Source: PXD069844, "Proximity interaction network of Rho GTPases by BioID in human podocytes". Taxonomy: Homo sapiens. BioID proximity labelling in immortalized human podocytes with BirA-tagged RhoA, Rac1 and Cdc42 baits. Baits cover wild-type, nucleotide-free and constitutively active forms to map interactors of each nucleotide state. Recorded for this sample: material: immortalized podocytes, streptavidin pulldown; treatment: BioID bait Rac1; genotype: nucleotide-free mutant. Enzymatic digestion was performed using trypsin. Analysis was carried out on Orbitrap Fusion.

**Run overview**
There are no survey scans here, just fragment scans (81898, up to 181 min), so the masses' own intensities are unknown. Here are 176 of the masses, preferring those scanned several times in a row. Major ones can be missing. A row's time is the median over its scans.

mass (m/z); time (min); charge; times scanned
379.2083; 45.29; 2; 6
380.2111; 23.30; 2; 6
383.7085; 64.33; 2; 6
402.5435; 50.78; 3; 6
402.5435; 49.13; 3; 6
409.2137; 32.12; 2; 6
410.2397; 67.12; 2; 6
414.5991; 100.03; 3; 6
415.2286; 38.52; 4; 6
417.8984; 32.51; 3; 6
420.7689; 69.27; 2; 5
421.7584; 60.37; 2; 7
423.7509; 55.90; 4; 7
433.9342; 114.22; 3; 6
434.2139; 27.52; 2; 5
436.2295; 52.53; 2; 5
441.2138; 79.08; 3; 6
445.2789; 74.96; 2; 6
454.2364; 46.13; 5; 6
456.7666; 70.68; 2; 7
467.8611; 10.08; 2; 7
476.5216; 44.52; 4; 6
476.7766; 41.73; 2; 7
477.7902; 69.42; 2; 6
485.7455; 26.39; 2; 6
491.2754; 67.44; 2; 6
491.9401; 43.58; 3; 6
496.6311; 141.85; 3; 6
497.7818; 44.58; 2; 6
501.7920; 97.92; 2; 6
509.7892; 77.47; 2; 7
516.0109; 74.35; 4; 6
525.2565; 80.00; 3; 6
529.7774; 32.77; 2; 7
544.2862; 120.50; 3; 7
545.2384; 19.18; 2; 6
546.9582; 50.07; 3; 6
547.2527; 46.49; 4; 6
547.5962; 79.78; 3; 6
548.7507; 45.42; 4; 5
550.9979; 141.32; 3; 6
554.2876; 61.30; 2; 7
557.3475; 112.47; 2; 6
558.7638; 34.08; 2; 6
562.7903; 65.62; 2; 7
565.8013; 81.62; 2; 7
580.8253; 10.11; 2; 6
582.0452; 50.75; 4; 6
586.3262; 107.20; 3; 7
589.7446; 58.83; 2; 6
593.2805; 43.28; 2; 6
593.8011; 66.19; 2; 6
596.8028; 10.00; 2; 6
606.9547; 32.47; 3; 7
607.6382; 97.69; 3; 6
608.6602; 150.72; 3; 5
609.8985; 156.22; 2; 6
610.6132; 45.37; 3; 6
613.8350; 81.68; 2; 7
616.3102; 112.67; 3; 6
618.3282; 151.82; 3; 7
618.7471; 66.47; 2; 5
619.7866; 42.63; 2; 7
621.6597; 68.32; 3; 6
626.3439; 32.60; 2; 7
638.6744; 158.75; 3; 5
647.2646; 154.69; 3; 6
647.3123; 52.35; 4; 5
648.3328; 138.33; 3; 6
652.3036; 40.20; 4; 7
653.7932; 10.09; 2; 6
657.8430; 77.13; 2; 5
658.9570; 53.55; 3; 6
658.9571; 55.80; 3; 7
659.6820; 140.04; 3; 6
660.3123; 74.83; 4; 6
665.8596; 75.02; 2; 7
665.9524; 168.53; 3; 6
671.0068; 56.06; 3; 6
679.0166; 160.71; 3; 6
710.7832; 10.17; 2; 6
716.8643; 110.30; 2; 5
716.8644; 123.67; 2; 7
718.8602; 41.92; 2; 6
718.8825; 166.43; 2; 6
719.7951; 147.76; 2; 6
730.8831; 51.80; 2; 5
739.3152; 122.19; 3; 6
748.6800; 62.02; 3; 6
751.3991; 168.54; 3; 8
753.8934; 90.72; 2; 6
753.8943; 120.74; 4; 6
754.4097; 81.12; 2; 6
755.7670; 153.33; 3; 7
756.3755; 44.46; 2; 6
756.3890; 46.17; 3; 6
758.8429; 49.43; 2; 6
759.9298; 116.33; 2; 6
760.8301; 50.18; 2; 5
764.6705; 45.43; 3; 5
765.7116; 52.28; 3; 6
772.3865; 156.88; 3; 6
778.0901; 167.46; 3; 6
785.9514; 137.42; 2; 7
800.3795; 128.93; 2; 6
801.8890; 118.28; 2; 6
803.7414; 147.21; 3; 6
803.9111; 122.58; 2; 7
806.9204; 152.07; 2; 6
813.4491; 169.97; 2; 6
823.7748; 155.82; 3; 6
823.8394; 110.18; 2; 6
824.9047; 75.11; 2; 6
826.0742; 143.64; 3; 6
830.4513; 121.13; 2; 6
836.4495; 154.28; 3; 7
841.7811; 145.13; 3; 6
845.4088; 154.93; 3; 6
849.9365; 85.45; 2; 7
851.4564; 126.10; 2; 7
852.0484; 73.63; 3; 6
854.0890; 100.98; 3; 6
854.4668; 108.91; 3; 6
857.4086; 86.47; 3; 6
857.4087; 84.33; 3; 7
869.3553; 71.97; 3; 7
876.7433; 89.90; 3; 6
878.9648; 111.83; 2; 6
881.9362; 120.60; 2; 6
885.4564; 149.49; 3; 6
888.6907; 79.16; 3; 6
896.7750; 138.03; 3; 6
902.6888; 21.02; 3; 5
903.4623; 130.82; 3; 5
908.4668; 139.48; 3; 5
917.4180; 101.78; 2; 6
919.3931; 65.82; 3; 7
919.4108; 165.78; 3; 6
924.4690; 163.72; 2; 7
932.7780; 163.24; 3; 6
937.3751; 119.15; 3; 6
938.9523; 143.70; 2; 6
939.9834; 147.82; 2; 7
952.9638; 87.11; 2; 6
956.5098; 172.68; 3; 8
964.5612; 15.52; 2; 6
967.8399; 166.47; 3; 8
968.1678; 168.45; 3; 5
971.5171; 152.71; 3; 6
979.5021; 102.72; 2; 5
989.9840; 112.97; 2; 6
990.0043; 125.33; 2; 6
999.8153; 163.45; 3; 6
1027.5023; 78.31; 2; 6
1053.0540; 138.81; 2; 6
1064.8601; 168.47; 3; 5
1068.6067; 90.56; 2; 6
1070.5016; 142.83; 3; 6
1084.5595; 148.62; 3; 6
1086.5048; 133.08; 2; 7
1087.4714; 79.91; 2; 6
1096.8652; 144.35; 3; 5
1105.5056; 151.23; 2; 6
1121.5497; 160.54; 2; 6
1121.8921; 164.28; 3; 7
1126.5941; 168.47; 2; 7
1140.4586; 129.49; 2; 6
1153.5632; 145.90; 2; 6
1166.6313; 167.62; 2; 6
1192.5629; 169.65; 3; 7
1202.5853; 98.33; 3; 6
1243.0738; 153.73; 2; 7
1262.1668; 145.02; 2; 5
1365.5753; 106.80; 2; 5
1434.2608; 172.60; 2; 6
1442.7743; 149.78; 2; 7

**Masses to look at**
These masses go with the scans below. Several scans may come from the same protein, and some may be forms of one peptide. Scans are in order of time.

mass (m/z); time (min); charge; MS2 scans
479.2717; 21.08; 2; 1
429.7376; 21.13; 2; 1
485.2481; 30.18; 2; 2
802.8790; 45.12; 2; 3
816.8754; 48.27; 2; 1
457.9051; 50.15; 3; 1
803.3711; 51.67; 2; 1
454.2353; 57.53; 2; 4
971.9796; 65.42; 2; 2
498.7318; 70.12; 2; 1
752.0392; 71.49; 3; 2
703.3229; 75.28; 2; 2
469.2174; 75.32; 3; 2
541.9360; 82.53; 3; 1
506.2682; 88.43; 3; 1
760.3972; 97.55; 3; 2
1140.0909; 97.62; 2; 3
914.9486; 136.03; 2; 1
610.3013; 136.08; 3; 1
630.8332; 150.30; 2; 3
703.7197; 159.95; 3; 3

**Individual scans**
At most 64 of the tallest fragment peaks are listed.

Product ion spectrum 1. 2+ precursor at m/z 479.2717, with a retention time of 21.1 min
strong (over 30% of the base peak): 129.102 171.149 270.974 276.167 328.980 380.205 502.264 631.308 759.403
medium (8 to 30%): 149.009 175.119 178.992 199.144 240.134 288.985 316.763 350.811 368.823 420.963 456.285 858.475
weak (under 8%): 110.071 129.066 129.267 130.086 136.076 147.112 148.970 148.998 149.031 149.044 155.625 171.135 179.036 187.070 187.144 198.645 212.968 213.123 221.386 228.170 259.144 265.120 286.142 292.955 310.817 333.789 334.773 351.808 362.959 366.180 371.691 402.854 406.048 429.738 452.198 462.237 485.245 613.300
Assignment: VVKEPETR
Assignment confidence: confident
Peaks accounted for: {"171.15": "a2", "175.12": "y1", "199.14": "b2", "228.17": "internal VK", "259.14": "y2-NH3", "276.17": "y2", "371.69": "y6-NH3^2+", "380.21": "y6^2+", "429.74": "y7^2+", "456.29": "b4", "485.25": "y4-NH3", "502.26": "y4", "613.30": "y5-H2O", "631.31": "y5", "759.40": "y6", "858.48": "y7"}

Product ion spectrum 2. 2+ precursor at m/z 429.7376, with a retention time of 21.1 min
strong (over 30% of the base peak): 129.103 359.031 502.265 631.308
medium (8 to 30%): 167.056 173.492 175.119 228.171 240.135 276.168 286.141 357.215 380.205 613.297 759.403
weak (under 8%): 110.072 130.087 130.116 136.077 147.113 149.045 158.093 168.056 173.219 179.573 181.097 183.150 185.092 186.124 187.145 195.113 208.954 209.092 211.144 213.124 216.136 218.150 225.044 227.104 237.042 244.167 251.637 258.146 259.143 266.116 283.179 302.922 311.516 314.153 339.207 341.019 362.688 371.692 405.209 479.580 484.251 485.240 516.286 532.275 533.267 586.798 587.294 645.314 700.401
Compared with scan 1, this peptide measures about 99.07 Da lighter. Recurring here: that scan's y1, y2, y4, y5, y6 and y6^2+. Moved by the same mass: scan 1's b4 to 357.22 (b3 here).
Assignment: VKEPETR
Assignment confidence: confident
Peaks accounted for: {"158.09": "y1-NH3", "175.12": "y1", "209.09": "internal EP-H2O", "211.14": "b2-NH3", "227.10": "internal EP", "228.17": "b2", "240.14": "internal KE-H2O", "251.64": "y4^2+", "258.15": "internal KE", "259.14": "y2-NH3", "276.17": "y2", "339.21": "b3-H2O", "357.22": "b3", "371.69": "y6-NH3^2+", "380.21": "y6^2+", "405.21": "y3", "484.25": "y4-H2O", "485.24": "y4-NH3", "502.27": "y4", "613.30": "y5-H2O", "631.31": "y5", "759.40": "y6"}

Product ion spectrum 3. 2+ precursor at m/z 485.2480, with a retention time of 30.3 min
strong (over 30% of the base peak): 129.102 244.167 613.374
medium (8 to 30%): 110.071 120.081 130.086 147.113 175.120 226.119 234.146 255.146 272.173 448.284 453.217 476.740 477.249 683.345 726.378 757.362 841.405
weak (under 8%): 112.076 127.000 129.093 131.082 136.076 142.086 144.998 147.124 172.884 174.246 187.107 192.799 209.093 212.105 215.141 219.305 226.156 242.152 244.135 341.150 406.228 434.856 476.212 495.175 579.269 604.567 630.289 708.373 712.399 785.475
Assignment: KDYDTLSK
Assignment confidence: confident
Peaks accounted for: {"129.10": "y1-H2O", "130.09": "y1-NH3", "136.08": "imm(Y)", "147.11": "y1", "226.12": "b2-H2O", "234.15": "y2", "244.14": "b2", "448.28": "y4", "476.74": "parent-NH3^2+", "495.18": "internal DYDT", "708.37": "y6-H2O", "726.38": "y6", "841.41": "y7"}

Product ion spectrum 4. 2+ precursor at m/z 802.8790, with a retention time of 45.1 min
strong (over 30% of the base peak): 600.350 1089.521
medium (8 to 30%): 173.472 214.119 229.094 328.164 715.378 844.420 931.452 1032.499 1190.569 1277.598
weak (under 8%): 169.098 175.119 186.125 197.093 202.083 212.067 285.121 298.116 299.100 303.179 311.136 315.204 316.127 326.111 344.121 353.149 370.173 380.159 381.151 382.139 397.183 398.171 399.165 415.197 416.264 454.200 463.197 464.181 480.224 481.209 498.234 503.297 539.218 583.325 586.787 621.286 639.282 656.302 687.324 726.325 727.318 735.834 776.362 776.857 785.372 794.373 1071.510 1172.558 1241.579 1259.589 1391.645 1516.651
Assignment: VNNSTGTSEDPSLQR
Assignment confidence: confident
Peaks accounted for: {"175.12": "y1", "186.13": "a2", "197.09": "b2-NH3", "202.08": "internal NS", "214.12": "b2", "229.09": "internal NN", "298.12": "internal NNS-H2O", "303.18": "y2", "311.14": "b3-NH3", "316.13": "internal NNS", "328.16": "b3", "397.18": "b4-H2O", "398.17": "b4-NH3", "415.20": "b4", "416.26": "y3", "498.23": "b5-H2O", "503.30": "y4", "583.33": "y5-NH3", "586.79": "y11-H2O^2+", "600.35": "y5", "656.30": "b7-H2O", "687.32": "y13-H2O^2+", "715.38": "y6", "794.37": "parent-NH3^2+", "844.42": "y7", "931.45": "y8", "1032.50": "y9", "1071.51": "y10-H2O", "1089.52": "y10", "1172.56": "y11-H2O", "1190.57": "y11", "1259.59": "y12-H2O", "1277.60": "y12", "1391.65": "y13"}

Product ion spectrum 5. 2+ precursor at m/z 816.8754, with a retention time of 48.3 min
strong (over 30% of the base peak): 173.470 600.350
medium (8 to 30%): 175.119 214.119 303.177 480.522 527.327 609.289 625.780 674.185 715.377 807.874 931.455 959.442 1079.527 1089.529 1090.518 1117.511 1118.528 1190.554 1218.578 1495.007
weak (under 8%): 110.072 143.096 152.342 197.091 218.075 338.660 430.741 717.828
Relative to scan 4, the neutral mass is about 27.99 Da heavier. Shared peaks include scan 4's b2, y1, y2, y5 and y6. Shifted by that mass: that scan's y8 to 959.44, y10 to 1117.51, y11 to 1218.58.
Assignment: VNNSTGTS[+27.9949]EDPSLQR
Assignment confidence: leaning
Also possible: VNNSTGT[+27.9949]SEDPSLQR (doubtful)
Fragments explained for the first candidate: {"175.12": "y1", "197.09": "b2-NH3", "214.12": "b2", "303.18": "y2", "600.35": "y5", "715.38": "y6", "807.87": "parent-H2O^2+", "959.44": "y8", "1117.51": "y10", "1218.58": "y11"}

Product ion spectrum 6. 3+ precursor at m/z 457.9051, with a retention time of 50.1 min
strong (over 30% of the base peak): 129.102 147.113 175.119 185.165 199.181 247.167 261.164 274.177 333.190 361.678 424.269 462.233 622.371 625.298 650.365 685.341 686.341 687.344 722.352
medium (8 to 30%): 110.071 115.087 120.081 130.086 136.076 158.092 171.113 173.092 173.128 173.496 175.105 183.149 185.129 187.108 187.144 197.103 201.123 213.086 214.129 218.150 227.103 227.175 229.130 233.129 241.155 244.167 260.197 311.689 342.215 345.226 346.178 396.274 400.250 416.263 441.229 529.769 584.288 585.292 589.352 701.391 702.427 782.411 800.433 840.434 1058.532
Assignment: GRPLPEPYEASR
Assignment confidence: confident
Peaks accounted for: {"136.08": "imm(Y)", "158.09": "y1-NH3", "175.12": "y1", "197.10": "b2-NH3", "214.13": "b2", "261.16": "b5^2+", "333.19": "y3", "361.68": "y6^2+", "396.27": "a4", "424.27": "b4", "462.23": "y4", "622.37": "a6", "625.30": "y5", "650.37": "b6", "722.35": "y6"}

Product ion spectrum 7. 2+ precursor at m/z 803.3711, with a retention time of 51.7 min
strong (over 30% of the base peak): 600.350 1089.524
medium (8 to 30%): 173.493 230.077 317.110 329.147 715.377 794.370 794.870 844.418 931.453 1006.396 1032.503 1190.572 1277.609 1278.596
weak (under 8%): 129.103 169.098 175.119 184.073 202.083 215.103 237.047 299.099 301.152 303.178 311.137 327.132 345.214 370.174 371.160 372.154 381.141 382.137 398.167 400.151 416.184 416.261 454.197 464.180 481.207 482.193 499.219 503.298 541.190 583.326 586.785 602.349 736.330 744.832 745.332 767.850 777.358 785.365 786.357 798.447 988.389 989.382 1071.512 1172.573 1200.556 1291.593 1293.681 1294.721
Compared with scan 4, the neutral mass is about 0.98 Da heavier. Shared peaks include that scan's y5, y6, y7, y8, y9, y10, y11 and y12. Shifted by that mass: scan 4's b2 to 215.10, b3 to 329.15, b4 to 416.18.
Assignment: VN[+0.9840]NSTGTSEDPSLQR
Assignment confidence: fairly confident
Peaks accounted for: {"175.12": "y1", "184.07": "internal NS-H2O", "202.08": "internal NS", "215.10": "b2", "230.08": "internal N[+0.9840]N", "299.10": "internal N[+0.9840]NS-H2O", "301.15": "a3", "303.18": "y2", "311.14": "b3-H2O", "317.11": "internal N[+0.9840]NS", "329.15": "b3", "398.17": "b4-H2O", "416.18": "b4", "416.26": "y3", "499.22": "b5-H2O", "503.30": "y4", "583.33": "y5-NH3", "586.79": "y11-H2O^2+", "600.35": "y5", "715.38": "y6", "744.83": "y14-H2O^2+", "745.33": "y14-NH3^2+", "794.37": "parent-H2O^2+", "794.87": "parent-NH3^2+", "844.42": "y7", "931.45": "y8", "988.39": "b10-H2O", "989.38": "b10-NH3", "1006.40": "b10", "1032.50": "y9", "1071.51": "y10-H2O", "1089.52": "y10", "1172.57": "y11-H2O", "1190.57": "y11", "1277.61": "y12"}

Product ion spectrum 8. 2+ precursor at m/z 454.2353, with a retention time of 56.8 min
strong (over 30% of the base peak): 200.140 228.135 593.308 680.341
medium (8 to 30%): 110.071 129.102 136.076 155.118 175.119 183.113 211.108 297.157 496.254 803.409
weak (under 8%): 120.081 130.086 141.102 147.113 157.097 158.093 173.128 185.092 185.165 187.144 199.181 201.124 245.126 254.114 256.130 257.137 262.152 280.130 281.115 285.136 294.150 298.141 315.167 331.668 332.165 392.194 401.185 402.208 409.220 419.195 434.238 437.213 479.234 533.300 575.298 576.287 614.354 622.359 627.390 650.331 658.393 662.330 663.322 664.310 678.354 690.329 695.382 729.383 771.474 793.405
Assignment: NLSPSFSR
Assignment confidence: confident
Peaks accounted for: {"120.08": "imm(F)", "157.10": "internal SP-CO", "158.09": "y1-NH3", "173.13": "internal LS-CO", "175.12": "y1", "183.11": "internal LS-H2O", "185.09": "internal SP", "200.14": "a2", "201.12": "internal LS", "211.11": "b2-NH3", "228.14": "b2", "245.13": "y2-NH3", "262.15": "y2", "297.16": "y5^2+", "298.14": "b3-NH3", "315.17": "b3", "331.67": "y6-H2O^2+", "392.19": "y3-NH3", "409.22": "y3", "419.20": "internal SPSF", "496.25": "y4", "575.30": "y5-H2O", "593.31": "y5", "662.33": "y6-H2O", "680.34": "y6"}

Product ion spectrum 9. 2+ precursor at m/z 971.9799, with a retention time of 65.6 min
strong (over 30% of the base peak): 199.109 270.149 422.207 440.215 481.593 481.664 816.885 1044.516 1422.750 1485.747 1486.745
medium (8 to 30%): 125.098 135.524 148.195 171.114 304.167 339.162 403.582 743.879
Assignment: TPASTPVSGTPQASPM[+15.9949]IER
Assignment confidence: fairly confident
Peaks accounted for: {"171.11": "a2", "199.11": "b2", "270.15": "b3", "304.17": "y2", "339.16": "b4-H2O", "440.22": "b5-H2O", "1044.52": "y9", "1485.75": "y14"}

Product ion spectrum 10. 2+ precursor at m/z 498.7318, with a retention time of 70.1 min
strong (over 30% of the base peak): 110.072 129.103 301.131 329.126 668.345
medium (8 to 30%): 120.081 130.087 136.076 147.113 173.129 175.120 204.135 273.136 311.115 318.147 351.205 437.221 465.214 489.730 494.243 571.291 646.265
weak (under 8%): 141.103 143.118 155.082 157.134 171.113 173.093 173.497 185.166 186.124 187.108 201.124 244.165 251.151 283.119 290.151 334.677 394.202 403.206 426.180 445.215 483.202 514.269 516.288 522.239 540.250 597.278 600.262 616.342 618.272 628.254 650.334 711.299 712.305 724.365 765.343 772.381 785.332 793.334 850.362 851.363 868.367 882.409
Assignment: [+27.9949]-YHPGYFGK
Assignment confidence: fairly confident
Peaks accounted for: {"110.07": "imm(H)", "120.08": "imm(F)", "129.10": "y1-H2O", "130.09": "y1-NH3", "136.08": "imm(Y)", "147.11": "y1", "155.08": "internal PG", "186.12": "y2-H2O", "187.11": "y2-NH3", "204.14": "y2", "301.13": "a2", "311.12": "b2-H2O", "318.15": "internal PGY", "329.13": "b2", "334.68": "y6^2+", "351.21": "y3", "403.21": "y7^2+", "426.18": "b3", "465.21": "internal PGYF", "483.20": "b4", "489.73": "parent-H2O^2+", "514.27": "y4", "522.24": "internal PGYFG", "571.29": "y5", "618.27": "a5", "628.25": "b5-H2O", "646.27": "b5", "668.35": "y6", "765.34": "a6", "793.33": "b6", "850.36": "b7", "851.36": "b7 isotope"}

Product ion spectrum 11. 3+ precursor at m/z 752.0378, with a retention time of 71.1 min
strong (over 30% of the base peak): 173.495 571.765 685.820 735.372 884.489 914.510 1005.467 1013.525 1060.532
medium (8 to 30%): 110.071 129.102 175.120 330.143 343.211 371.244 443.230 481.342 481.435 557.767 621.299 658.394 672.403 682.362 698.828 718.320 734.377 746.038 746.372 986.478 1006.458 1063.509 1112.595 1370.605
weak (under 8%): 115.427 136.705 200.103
Assignment: KGVSTLC[+58.0055]EEHVEPETTLPAR
Assignment confidence: fairly confident
Peaks accounted for: {"110.07": "imm(H)", "175.12": "y1", "343.21": "y3", "571.77": "b10^2+", "621.30": "b11^2+", "658.39": "y6", "685.82": "b12^2+", "746.04": "parent-H2O^3+", "746.37": "parent-NH3^3+", "884.49": "y8", "1005.47": "b9", "1013.53": "y9", "1063.51": "y19^2+", "1112.60": "y10"}

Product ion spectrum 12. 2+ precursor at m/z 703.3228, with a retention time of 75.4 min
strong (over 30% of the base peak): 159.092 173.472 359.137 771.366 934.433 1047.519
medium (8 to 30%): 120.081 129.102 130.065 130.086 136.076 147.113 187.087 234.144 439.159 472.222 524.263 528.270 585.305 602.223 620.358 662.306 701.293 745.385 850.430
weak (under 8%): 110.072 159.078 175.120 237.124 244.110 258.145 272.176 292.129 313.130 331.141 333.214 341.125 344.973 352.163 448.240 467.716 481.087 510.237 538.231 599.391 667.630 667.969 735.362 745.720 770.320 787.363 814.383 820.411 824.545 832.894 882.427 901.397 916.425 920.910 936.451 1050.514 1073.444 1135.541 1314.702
Assignment: DGWLYGEHDVSK
Assignment confidence: confident
Peaks accounted for: {"110.07": "imm(H)", "129.10": "y1-H2O", "130.09": "y1-NH3", "136.08": "imm(Y)", "147.11": "y1", "159.09": "imm(W)", "234.14": "y2", "244.11": "internal GW", "331.14": "a3", "333.21": "y3", "341.13": "b3-H2O", "352.16": "internal HDV", "359.14": "b3", "439.16": "internal GEHD", "448.24": "y4", "467.72": "y8^2+", "472.22": "b4", "524.26": "y9^2+", "585.31": "y5", "771.37": "y7", "916.43": "y8-H2O", "934.43": "y8", "1047.52": "y9", "1073.44": "b9"}

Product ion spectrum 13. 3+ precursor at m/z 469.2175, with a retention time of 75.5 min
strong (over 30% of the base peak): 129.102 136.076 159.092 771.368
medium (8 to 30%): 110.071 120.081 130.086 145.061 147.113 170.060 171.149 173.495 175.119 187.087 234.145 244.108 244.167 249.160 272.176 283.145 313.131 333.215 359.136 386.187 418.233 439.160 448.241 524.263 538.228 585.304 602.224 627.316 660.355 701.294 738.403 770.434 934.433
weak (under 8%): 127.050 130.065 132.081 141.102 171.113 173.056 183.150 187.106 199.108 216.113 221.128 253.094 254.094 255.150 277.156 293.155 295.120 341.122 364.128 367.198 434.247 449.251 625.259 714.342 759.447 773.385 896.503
The same neutral mass as scan 12, in a different charge state and at about the same time. Shared peaks include that scan's y1, y2, y3, y4, y5, y7, y8 and y9^2+.
Assignment: DGWLYGEHDVSK
Assignment confidence: confident
Peaks accounted for: {"110.07": "imm(H)", "129.10": "y1-H2O", "130.09": "y1-NH3", "136.08": "imm(Y)", "145.06": "a2", "147.11": "y1", "159.09": "imm(W)", "173.06": "b2", "216.11": "y4-NH3^2+", "234.15": "y2", "244.11": "internal GW", "249.16": "internal LY-CO", "253.09": "internal HD", "277.16": "internal LY", "293.16": "y5^2+", "333.22": "y3", "341.12": "b3-H2O", "359.14": "b3", "386.19": "y7^2+", "439.16": "internal GEHD", "448.24": "y4", "524.26": "y9^2+", "585.30": "y5", "714.34": "y6", "771.37": "y7", "934.43": "y8"}

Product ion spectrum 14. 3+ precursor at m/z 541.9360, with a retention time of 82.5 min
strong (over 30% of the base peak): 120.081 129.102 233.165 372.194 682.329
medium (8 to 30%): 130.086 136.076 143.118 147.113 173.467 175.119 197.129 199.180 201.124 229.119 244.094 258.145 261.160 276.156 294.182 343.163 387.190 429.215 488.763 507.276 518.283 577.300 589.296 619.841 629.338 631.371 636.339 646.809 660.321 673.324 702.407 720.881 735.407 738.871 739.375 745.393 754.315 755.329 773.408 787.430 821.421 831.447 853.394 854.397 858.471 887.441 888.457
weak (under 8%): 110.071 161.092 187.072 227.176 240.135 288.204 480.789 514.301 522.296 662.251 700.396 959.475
Assignment: FIADGC[+58.0055]KEALLEEK
Assignment confidence: confident
Peaks accounted for: {"120.08": "imm(F)", "129.10": "y1-H2O", "130.09": "y1-NH3", "147.11": "y1", "187.07": "internal AD", "199.18": "internal LL-CO", "227.18": "internal LL", "233.17": "a2", "244.09": "internal ADG", "258.15": "y2-H2O", "261.16": "b2", "276.16": "y2", "387.19": "y3-H2O", "429.22": "b4-H2O", "518.28": "y4", "589.30": "y10^2+", "631.37": "y5", "646.81": "y11^2+", "673.32": "y12-H2O^2+", "682.33": "y12^2+", "702.41": "y6", "738.87": "y13^2+", "739.38": "y13^2+ isotope", "831.45": "y7"}
Looks chimeric with: TSVKEDLNVNEVFK/3 at m/z 541.29, with y2 294.18, y4 522.30, y5 636.34, b6 660.32, y6 735.41, b7 773.41

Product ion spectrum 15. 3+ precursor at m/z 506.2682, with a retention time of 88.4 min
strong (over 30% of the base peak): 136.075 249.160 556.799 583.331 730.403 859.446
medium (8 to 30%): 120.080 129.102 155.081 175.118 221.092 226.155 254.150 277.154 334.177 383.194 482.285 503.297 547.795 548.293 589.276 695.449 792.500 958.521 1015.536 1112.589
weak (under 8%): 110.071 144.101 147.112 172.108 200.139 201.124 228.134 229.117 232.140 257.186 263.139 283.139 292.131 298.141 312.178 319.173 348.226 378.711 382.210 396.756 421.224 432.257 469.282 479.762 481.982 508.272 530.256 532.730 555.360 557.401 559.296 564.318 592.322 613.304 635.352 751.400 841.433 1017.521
Assignment: IYGAPGVEFTGLHR
Assignment confidence: confident
Peaks accounted for: {"110.07": "imm(H)", "120.08": "imm(F)", "136.08": "imm(Y)", "155.08": "internal PG", "175.12": "y1", "201.12": "internal VE-CO", "221.09": "internal YG", "229.12": "internal VE", "249.16": "a2", "254.15": "internal PGV", "277.15": "b2", "283.14": "internal GAPG", "292.13": "internal YGA", "312.18": "y2", "334.18": "b3", "383.19": "internal PGVE", "421.22": "y7-H2O^2+", "479.76": "y8^2+", "482.29": "y4", "508.27": "y9^2+", "547.80": "y10-H2O^2+", "556.80": "y10^2+", "559.30": "b6", "583.33": "y5", "592.32": "y11^2+", "730.40": "y6", "841.43": "y7-H2O", "859.45": "y7", "958.52": "y8", "1015.54": "y9", "1112.59": "y10"}

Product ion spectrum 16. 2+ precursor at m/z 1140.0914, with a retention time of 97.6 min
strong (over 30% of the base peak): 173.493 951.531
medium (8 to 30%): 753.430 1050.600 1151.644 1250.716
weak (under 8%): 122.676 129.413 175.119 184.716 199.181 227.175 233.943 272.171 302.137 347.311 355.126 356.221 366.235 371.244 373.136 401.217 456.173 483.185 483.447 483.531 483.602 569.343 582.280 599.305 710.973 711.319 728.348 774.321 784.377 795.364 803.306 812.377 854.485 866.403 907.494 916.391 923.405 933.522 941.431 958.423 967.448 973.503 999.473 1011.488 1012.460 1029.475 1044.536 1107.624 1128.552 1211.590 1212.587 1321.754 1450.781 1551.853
Assignment: LLEENETEAVTVPTPSPTPVR
Assignment confidence: confident
Peaks accounted for: {"175.12": "y1", "199.18": "a2", "227.18": "b2", "302.14": "internal TEA", "355.13": "internal EEN-H2O", "356.22": "b3", "371.24": "y3", "373.14": "internal EEN", "569.34": "y5", "582.28": "b5-NH3", "599.31": "b5", "711.32": "b6-NH3", "728.35": "b6", "753.43": "y7", "812.38": "b7-NH3", "854.49": "y8", "933.52": "y9-H2O", "951.53": "y9", "958.42": "b8", "1012.46": "b9-NH3", "1029.48": "b9", "1050.60": "y10", "1128.55": "b10", "1151.64": "y11", "1211.59": "b11-H2O", "1212.59": "b11-H2O isotope", "1250.72": "y12", "1321.75": "y13", "1450.78": "y14", "1551.85": "y15"}

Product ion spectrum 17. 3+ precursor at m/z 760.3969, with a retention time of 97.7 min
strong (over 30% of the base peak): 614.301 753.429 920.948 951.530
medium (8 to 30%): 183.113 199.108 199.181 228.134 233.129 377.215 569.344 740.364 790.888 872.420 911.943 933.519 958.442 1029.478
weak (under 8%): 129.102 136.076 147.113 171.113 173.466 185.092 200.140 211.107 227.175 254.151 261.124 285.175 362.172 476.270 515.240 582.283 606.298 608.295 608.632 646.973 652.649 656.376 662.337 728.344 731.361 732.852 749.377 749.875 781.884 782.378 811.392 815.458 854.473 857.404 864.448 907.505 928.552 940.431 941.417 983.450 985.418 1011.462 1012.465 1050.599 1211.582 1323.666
The same neutral mass as scan 16, at another charge and at about the same time. The peaks in common include scan 16's b6, b8, b9, y5, y7, y8, y9 and y10.
Assignment: LLEENETEAVTVPTPSPTPVR
Assignment confidence: confident
Peaks accounted for: {"171.11": "internal AV", "185.09": "internal PS", "199.11": "internal PT", "199.18": "a2", "227.18": "b2", "228.13": "y4-NH3^2+", "285.18": "y5^2+", "377.22": "y7^2+", "476.27": "y9^2+", "569.34": "y5", "582.28": "b5-NH3", "656.38": "y6", "728.34": "b6", "753.43": "y7", "811.39": "b7-H2O", "854.47": "y8", "933.52": "y9-H2O", "940.43": "b8-H2O", "941.42": "b8-NH3", "951.53": "y9", "958.44": "b8", "1011.46": "b9-H2O", "1012.47": "b9-H2O isotope", "1029.48": "b9", "1050.60": "y10", "1211.58": "b11-H2O"}

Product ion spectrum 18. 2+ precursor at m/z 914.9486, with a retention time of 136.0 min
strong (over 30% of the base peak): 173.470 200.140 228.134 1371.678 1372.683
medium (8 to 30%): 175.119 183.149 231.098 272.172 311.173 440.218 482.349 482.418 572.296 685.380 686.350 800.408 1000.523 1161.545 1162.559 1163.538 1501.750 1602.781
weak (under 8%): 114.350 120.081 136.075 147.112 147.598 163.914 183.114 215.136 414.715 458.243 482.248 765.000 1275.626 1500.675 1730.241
Assignment: NITEPLC[+58.0055]SLDINWPR
Assignment confidence: confident
Peaks accounted for: {"175.12": "y1", "200.14": "a2", "228.13": "b2", "231.10": "internal TE", "272.17": "y2", "311.17": "b3-H2O", "440.22": "b4-H2O", "572.30": "y4", "685.38": "y5", "800.41": "y6", "1000.52": "y8", "1161.55": "y9", "1371.68": "y11", "1372.68": "y11 isotope"}

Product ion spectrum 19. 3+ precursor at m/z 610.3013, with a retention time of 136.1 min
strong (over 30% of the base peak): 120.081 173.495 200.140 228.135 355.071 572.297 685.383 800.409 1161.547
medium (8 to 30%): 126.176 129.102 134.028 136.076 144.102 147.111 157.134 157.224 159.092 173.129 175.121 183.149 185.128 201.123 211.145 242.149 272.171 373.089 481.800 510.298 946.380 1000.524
The same neutral mass as scan 18, at another charge and at about the same time. Shared peaks include that scan's b2, y1, y2, y4, y5, y6, y8 and y9.
Assignment: NITEPLC[+58.0055]SLDINWPR
Assignment confidence: confident
Peaks accounted for: {"159.09": "imm(W)", "173.13": "internal SL-CO", "175.12": "y1", "183.15": "internal PL-CO", "200.14": "a2", "201.12": "internal SL", "211.15": "internal PL", "228.14": "b2", "272.17": "y2", "572.30": "y4", "685.38": "y5", "800.41": "y6", "1000.52": "y8", "1161.55": "y9"}

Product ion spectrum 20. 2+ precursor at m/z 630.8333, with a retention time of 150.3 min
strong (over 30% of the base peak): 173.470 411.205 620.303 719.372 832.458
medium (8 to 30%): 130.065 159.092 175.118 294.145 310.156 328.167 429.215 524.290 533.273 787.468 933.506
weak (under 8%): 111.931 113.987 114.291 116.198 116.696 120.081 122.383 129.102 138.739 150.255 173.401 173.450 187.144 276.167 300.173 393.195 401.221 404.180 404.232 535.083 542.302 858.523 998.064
Assignment: [+27.9949]-LWTLVSEQTR
Assignment confidence: fairly confident
Peaks accounted for: {"159.09": "imm(W)", "175.12": "y1", "276.17": "y2", "300.17": "a2", "310.16": "b2-H2O", "328.17": "b2", "401.22": "a3", "404.23": "y3", "411.21": "b3-H2O", "429.22": "b3", "524.29": "b4-H2O", "533.27": "y4", "542.30": "b4", "620.30": "y5", "719.37": "y6", "832.46": "y7", "933.51": "y8"}

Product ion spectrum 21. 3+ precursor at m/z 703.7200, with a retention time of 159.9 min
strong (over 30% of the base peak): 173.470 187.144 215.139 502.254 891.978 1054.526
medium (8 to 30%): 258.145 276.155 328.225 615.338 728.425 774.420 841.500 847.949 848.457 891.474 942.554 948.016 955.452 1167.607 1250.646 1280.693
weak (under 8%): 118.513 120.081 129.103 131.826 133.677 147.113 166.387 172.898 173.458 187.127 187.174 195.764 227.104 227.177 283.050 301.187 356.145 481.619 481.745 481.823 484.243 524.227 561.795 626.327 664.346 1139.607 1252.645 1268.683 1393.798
Assignment: TLLSFAQGDVITLLIPEEK plus a sodium ion in place of a proton (+21.982 Da), site not determined
Assignment confidence: fairly confident
Peaks accounted for: {"120.08": "imm(F)", "129.10": "y1-H2O", "147.11": "y1", "187.14": "a2", "215.14": "b2", "227.10": "internal PE", "227.18": "internal LL", "258.15": "y2-H2O", "276.16": "y2", "328.23": "b3", "356.15": "internal PEE", "484.24": "y4-H2O", "502.25": "y4", "615.34": "y5", "728.43": "y6", "774.42": "y14^2+", "841.50": "y7", "847.95": "y15^2+", "848.46": "y15^2+ isotope", "891.47": "y16^2+", "891.98": "y16^2+ isotope", "942.55": "y8", "948.02": "y17^2+", "955.45": "b9", "1054.53": "b10", "1139.61": "a11", "1167.61": "b11", "1250.65": "b12-H2O"}

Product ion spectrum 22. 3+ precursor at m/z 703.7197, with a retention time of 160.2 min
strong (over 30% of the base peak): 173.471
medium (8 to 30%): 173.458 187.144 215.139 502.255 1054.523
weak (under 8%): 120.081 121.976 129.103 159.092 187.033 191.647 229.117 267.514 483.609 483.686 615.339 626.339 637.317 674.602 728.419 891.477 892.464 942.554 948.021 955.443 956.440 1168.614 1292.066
Assignment: TLLSFAQGDVITLLIPEEK, carrying a sodium ion in place of a proton (+21.982 Da) at an undetermined site
Assignment confidence: tentative
Peaks accounted for: {"120.08": "imm(F)", "129.10": "y1-H2O", "187.14": "a2", "215.14": "b2", "502.26": "y4", "615.34": "y5", "728.42": "y6", "891.48": "y16^2+", "942.55": "y8", "948.02": "y17^2+", "955.44": "b9", "956.44": "b9 isotope", "1054.52": "b10"}

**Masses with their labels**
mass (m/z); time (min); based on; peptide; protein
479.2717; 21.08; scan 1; VVKEPETR; KNOP1
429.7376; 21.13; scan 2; VKEPETR; KNOP1
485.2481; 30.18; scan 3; KDYDTLSK; BAIAP2L1
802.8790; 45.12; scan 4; VNNSTGTSEDPSLQR; BAIAP2L1
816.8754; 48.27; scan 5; VNNSTGTS[+27.9949]EDPSLQR (site uncertain); BAIAP2L1
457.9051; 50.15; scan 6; GRPLPEPYEASR; LLGL1
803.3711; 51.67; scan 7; VN[+0.9840]NSTGTSEDPSLQR; BAIAP2L1
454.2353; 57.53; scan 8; NLSPSFSR; KNOP1
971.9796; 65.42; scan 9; TPASTPVSGTPQASPM[+15.9949]IER; BAIAP2L1
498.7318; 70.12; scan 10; [+27.9949]-YHPGYFGK; RPL27A
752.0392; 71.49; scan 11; KGVSTLC[+58.0055]EEHVEPETTLPAR; KNOP1
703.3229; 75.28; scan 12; DGWLYGEHDVSK; BAIAP2L1
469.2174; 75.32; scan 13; DGWLYGEHDVSK; BAIAP2L1
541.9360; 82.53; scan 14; FIADGC[+58.0055]KEALLEEK; BAIAP2L1
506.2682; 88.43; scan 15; IYGAPGVEFTGLHR; LLGL1
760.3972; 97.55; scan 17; LLEENETEAVTVPTPSPTPVR; BAIAP2L1
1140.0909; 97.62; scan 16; LLEENETEAVTVPTPSPTPVR; BAIAP2L1
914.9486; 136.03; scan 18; NITEPLC[+58.0055]SLDINWPR; LLGL1
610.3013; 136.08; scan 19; NITEPLC[+58.0055]SLDINWPR; LLGL1
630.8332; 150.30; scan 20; [+27.9949]-LWTLVSEQTR; RPL27A
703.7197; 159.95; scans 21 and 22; TLLSFAQGDVITLLIPEEK + a sodium ion in place of a proton (+21.982 Da) (site open); BAIAP2L1

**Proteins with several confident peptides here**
- Scans 1, 2, 8 and 11: 4 peptides of Lysine-rich nucleolar protein 1 (KNOP1, Q1ED39). These scans cover residues 21-28, 72-91 and 385-392 of its 458 residues.
- Scans 3, 4, 5, 7, 9, 12, 13, 14, 16, 17 and 21: 7 peptides of BAR/IMD domain-containing adapter protein 2-like 1 (BAIAP2L1, Q9UHR4). These scans cover residues 177-190, 248-266, 272-279, 314-328, 357-387 and 399-419 of its 511 residues. Scan 22 may belong here too.
- Scans 6, 15, 18 and 19: 3 peptides of Lethal(2) giant larvae protein homolog 1 (LLGL1, Q15334). These scans cover residues 60-73, 800-811 and 941-955 of its 1064 residues.
- Scans 10 and 20: 2 peptides of Large ribosomal subunit protein uL15 (RPL27A, P46776). These scans cover residues 48-55 and 78-87 of its 148 residues.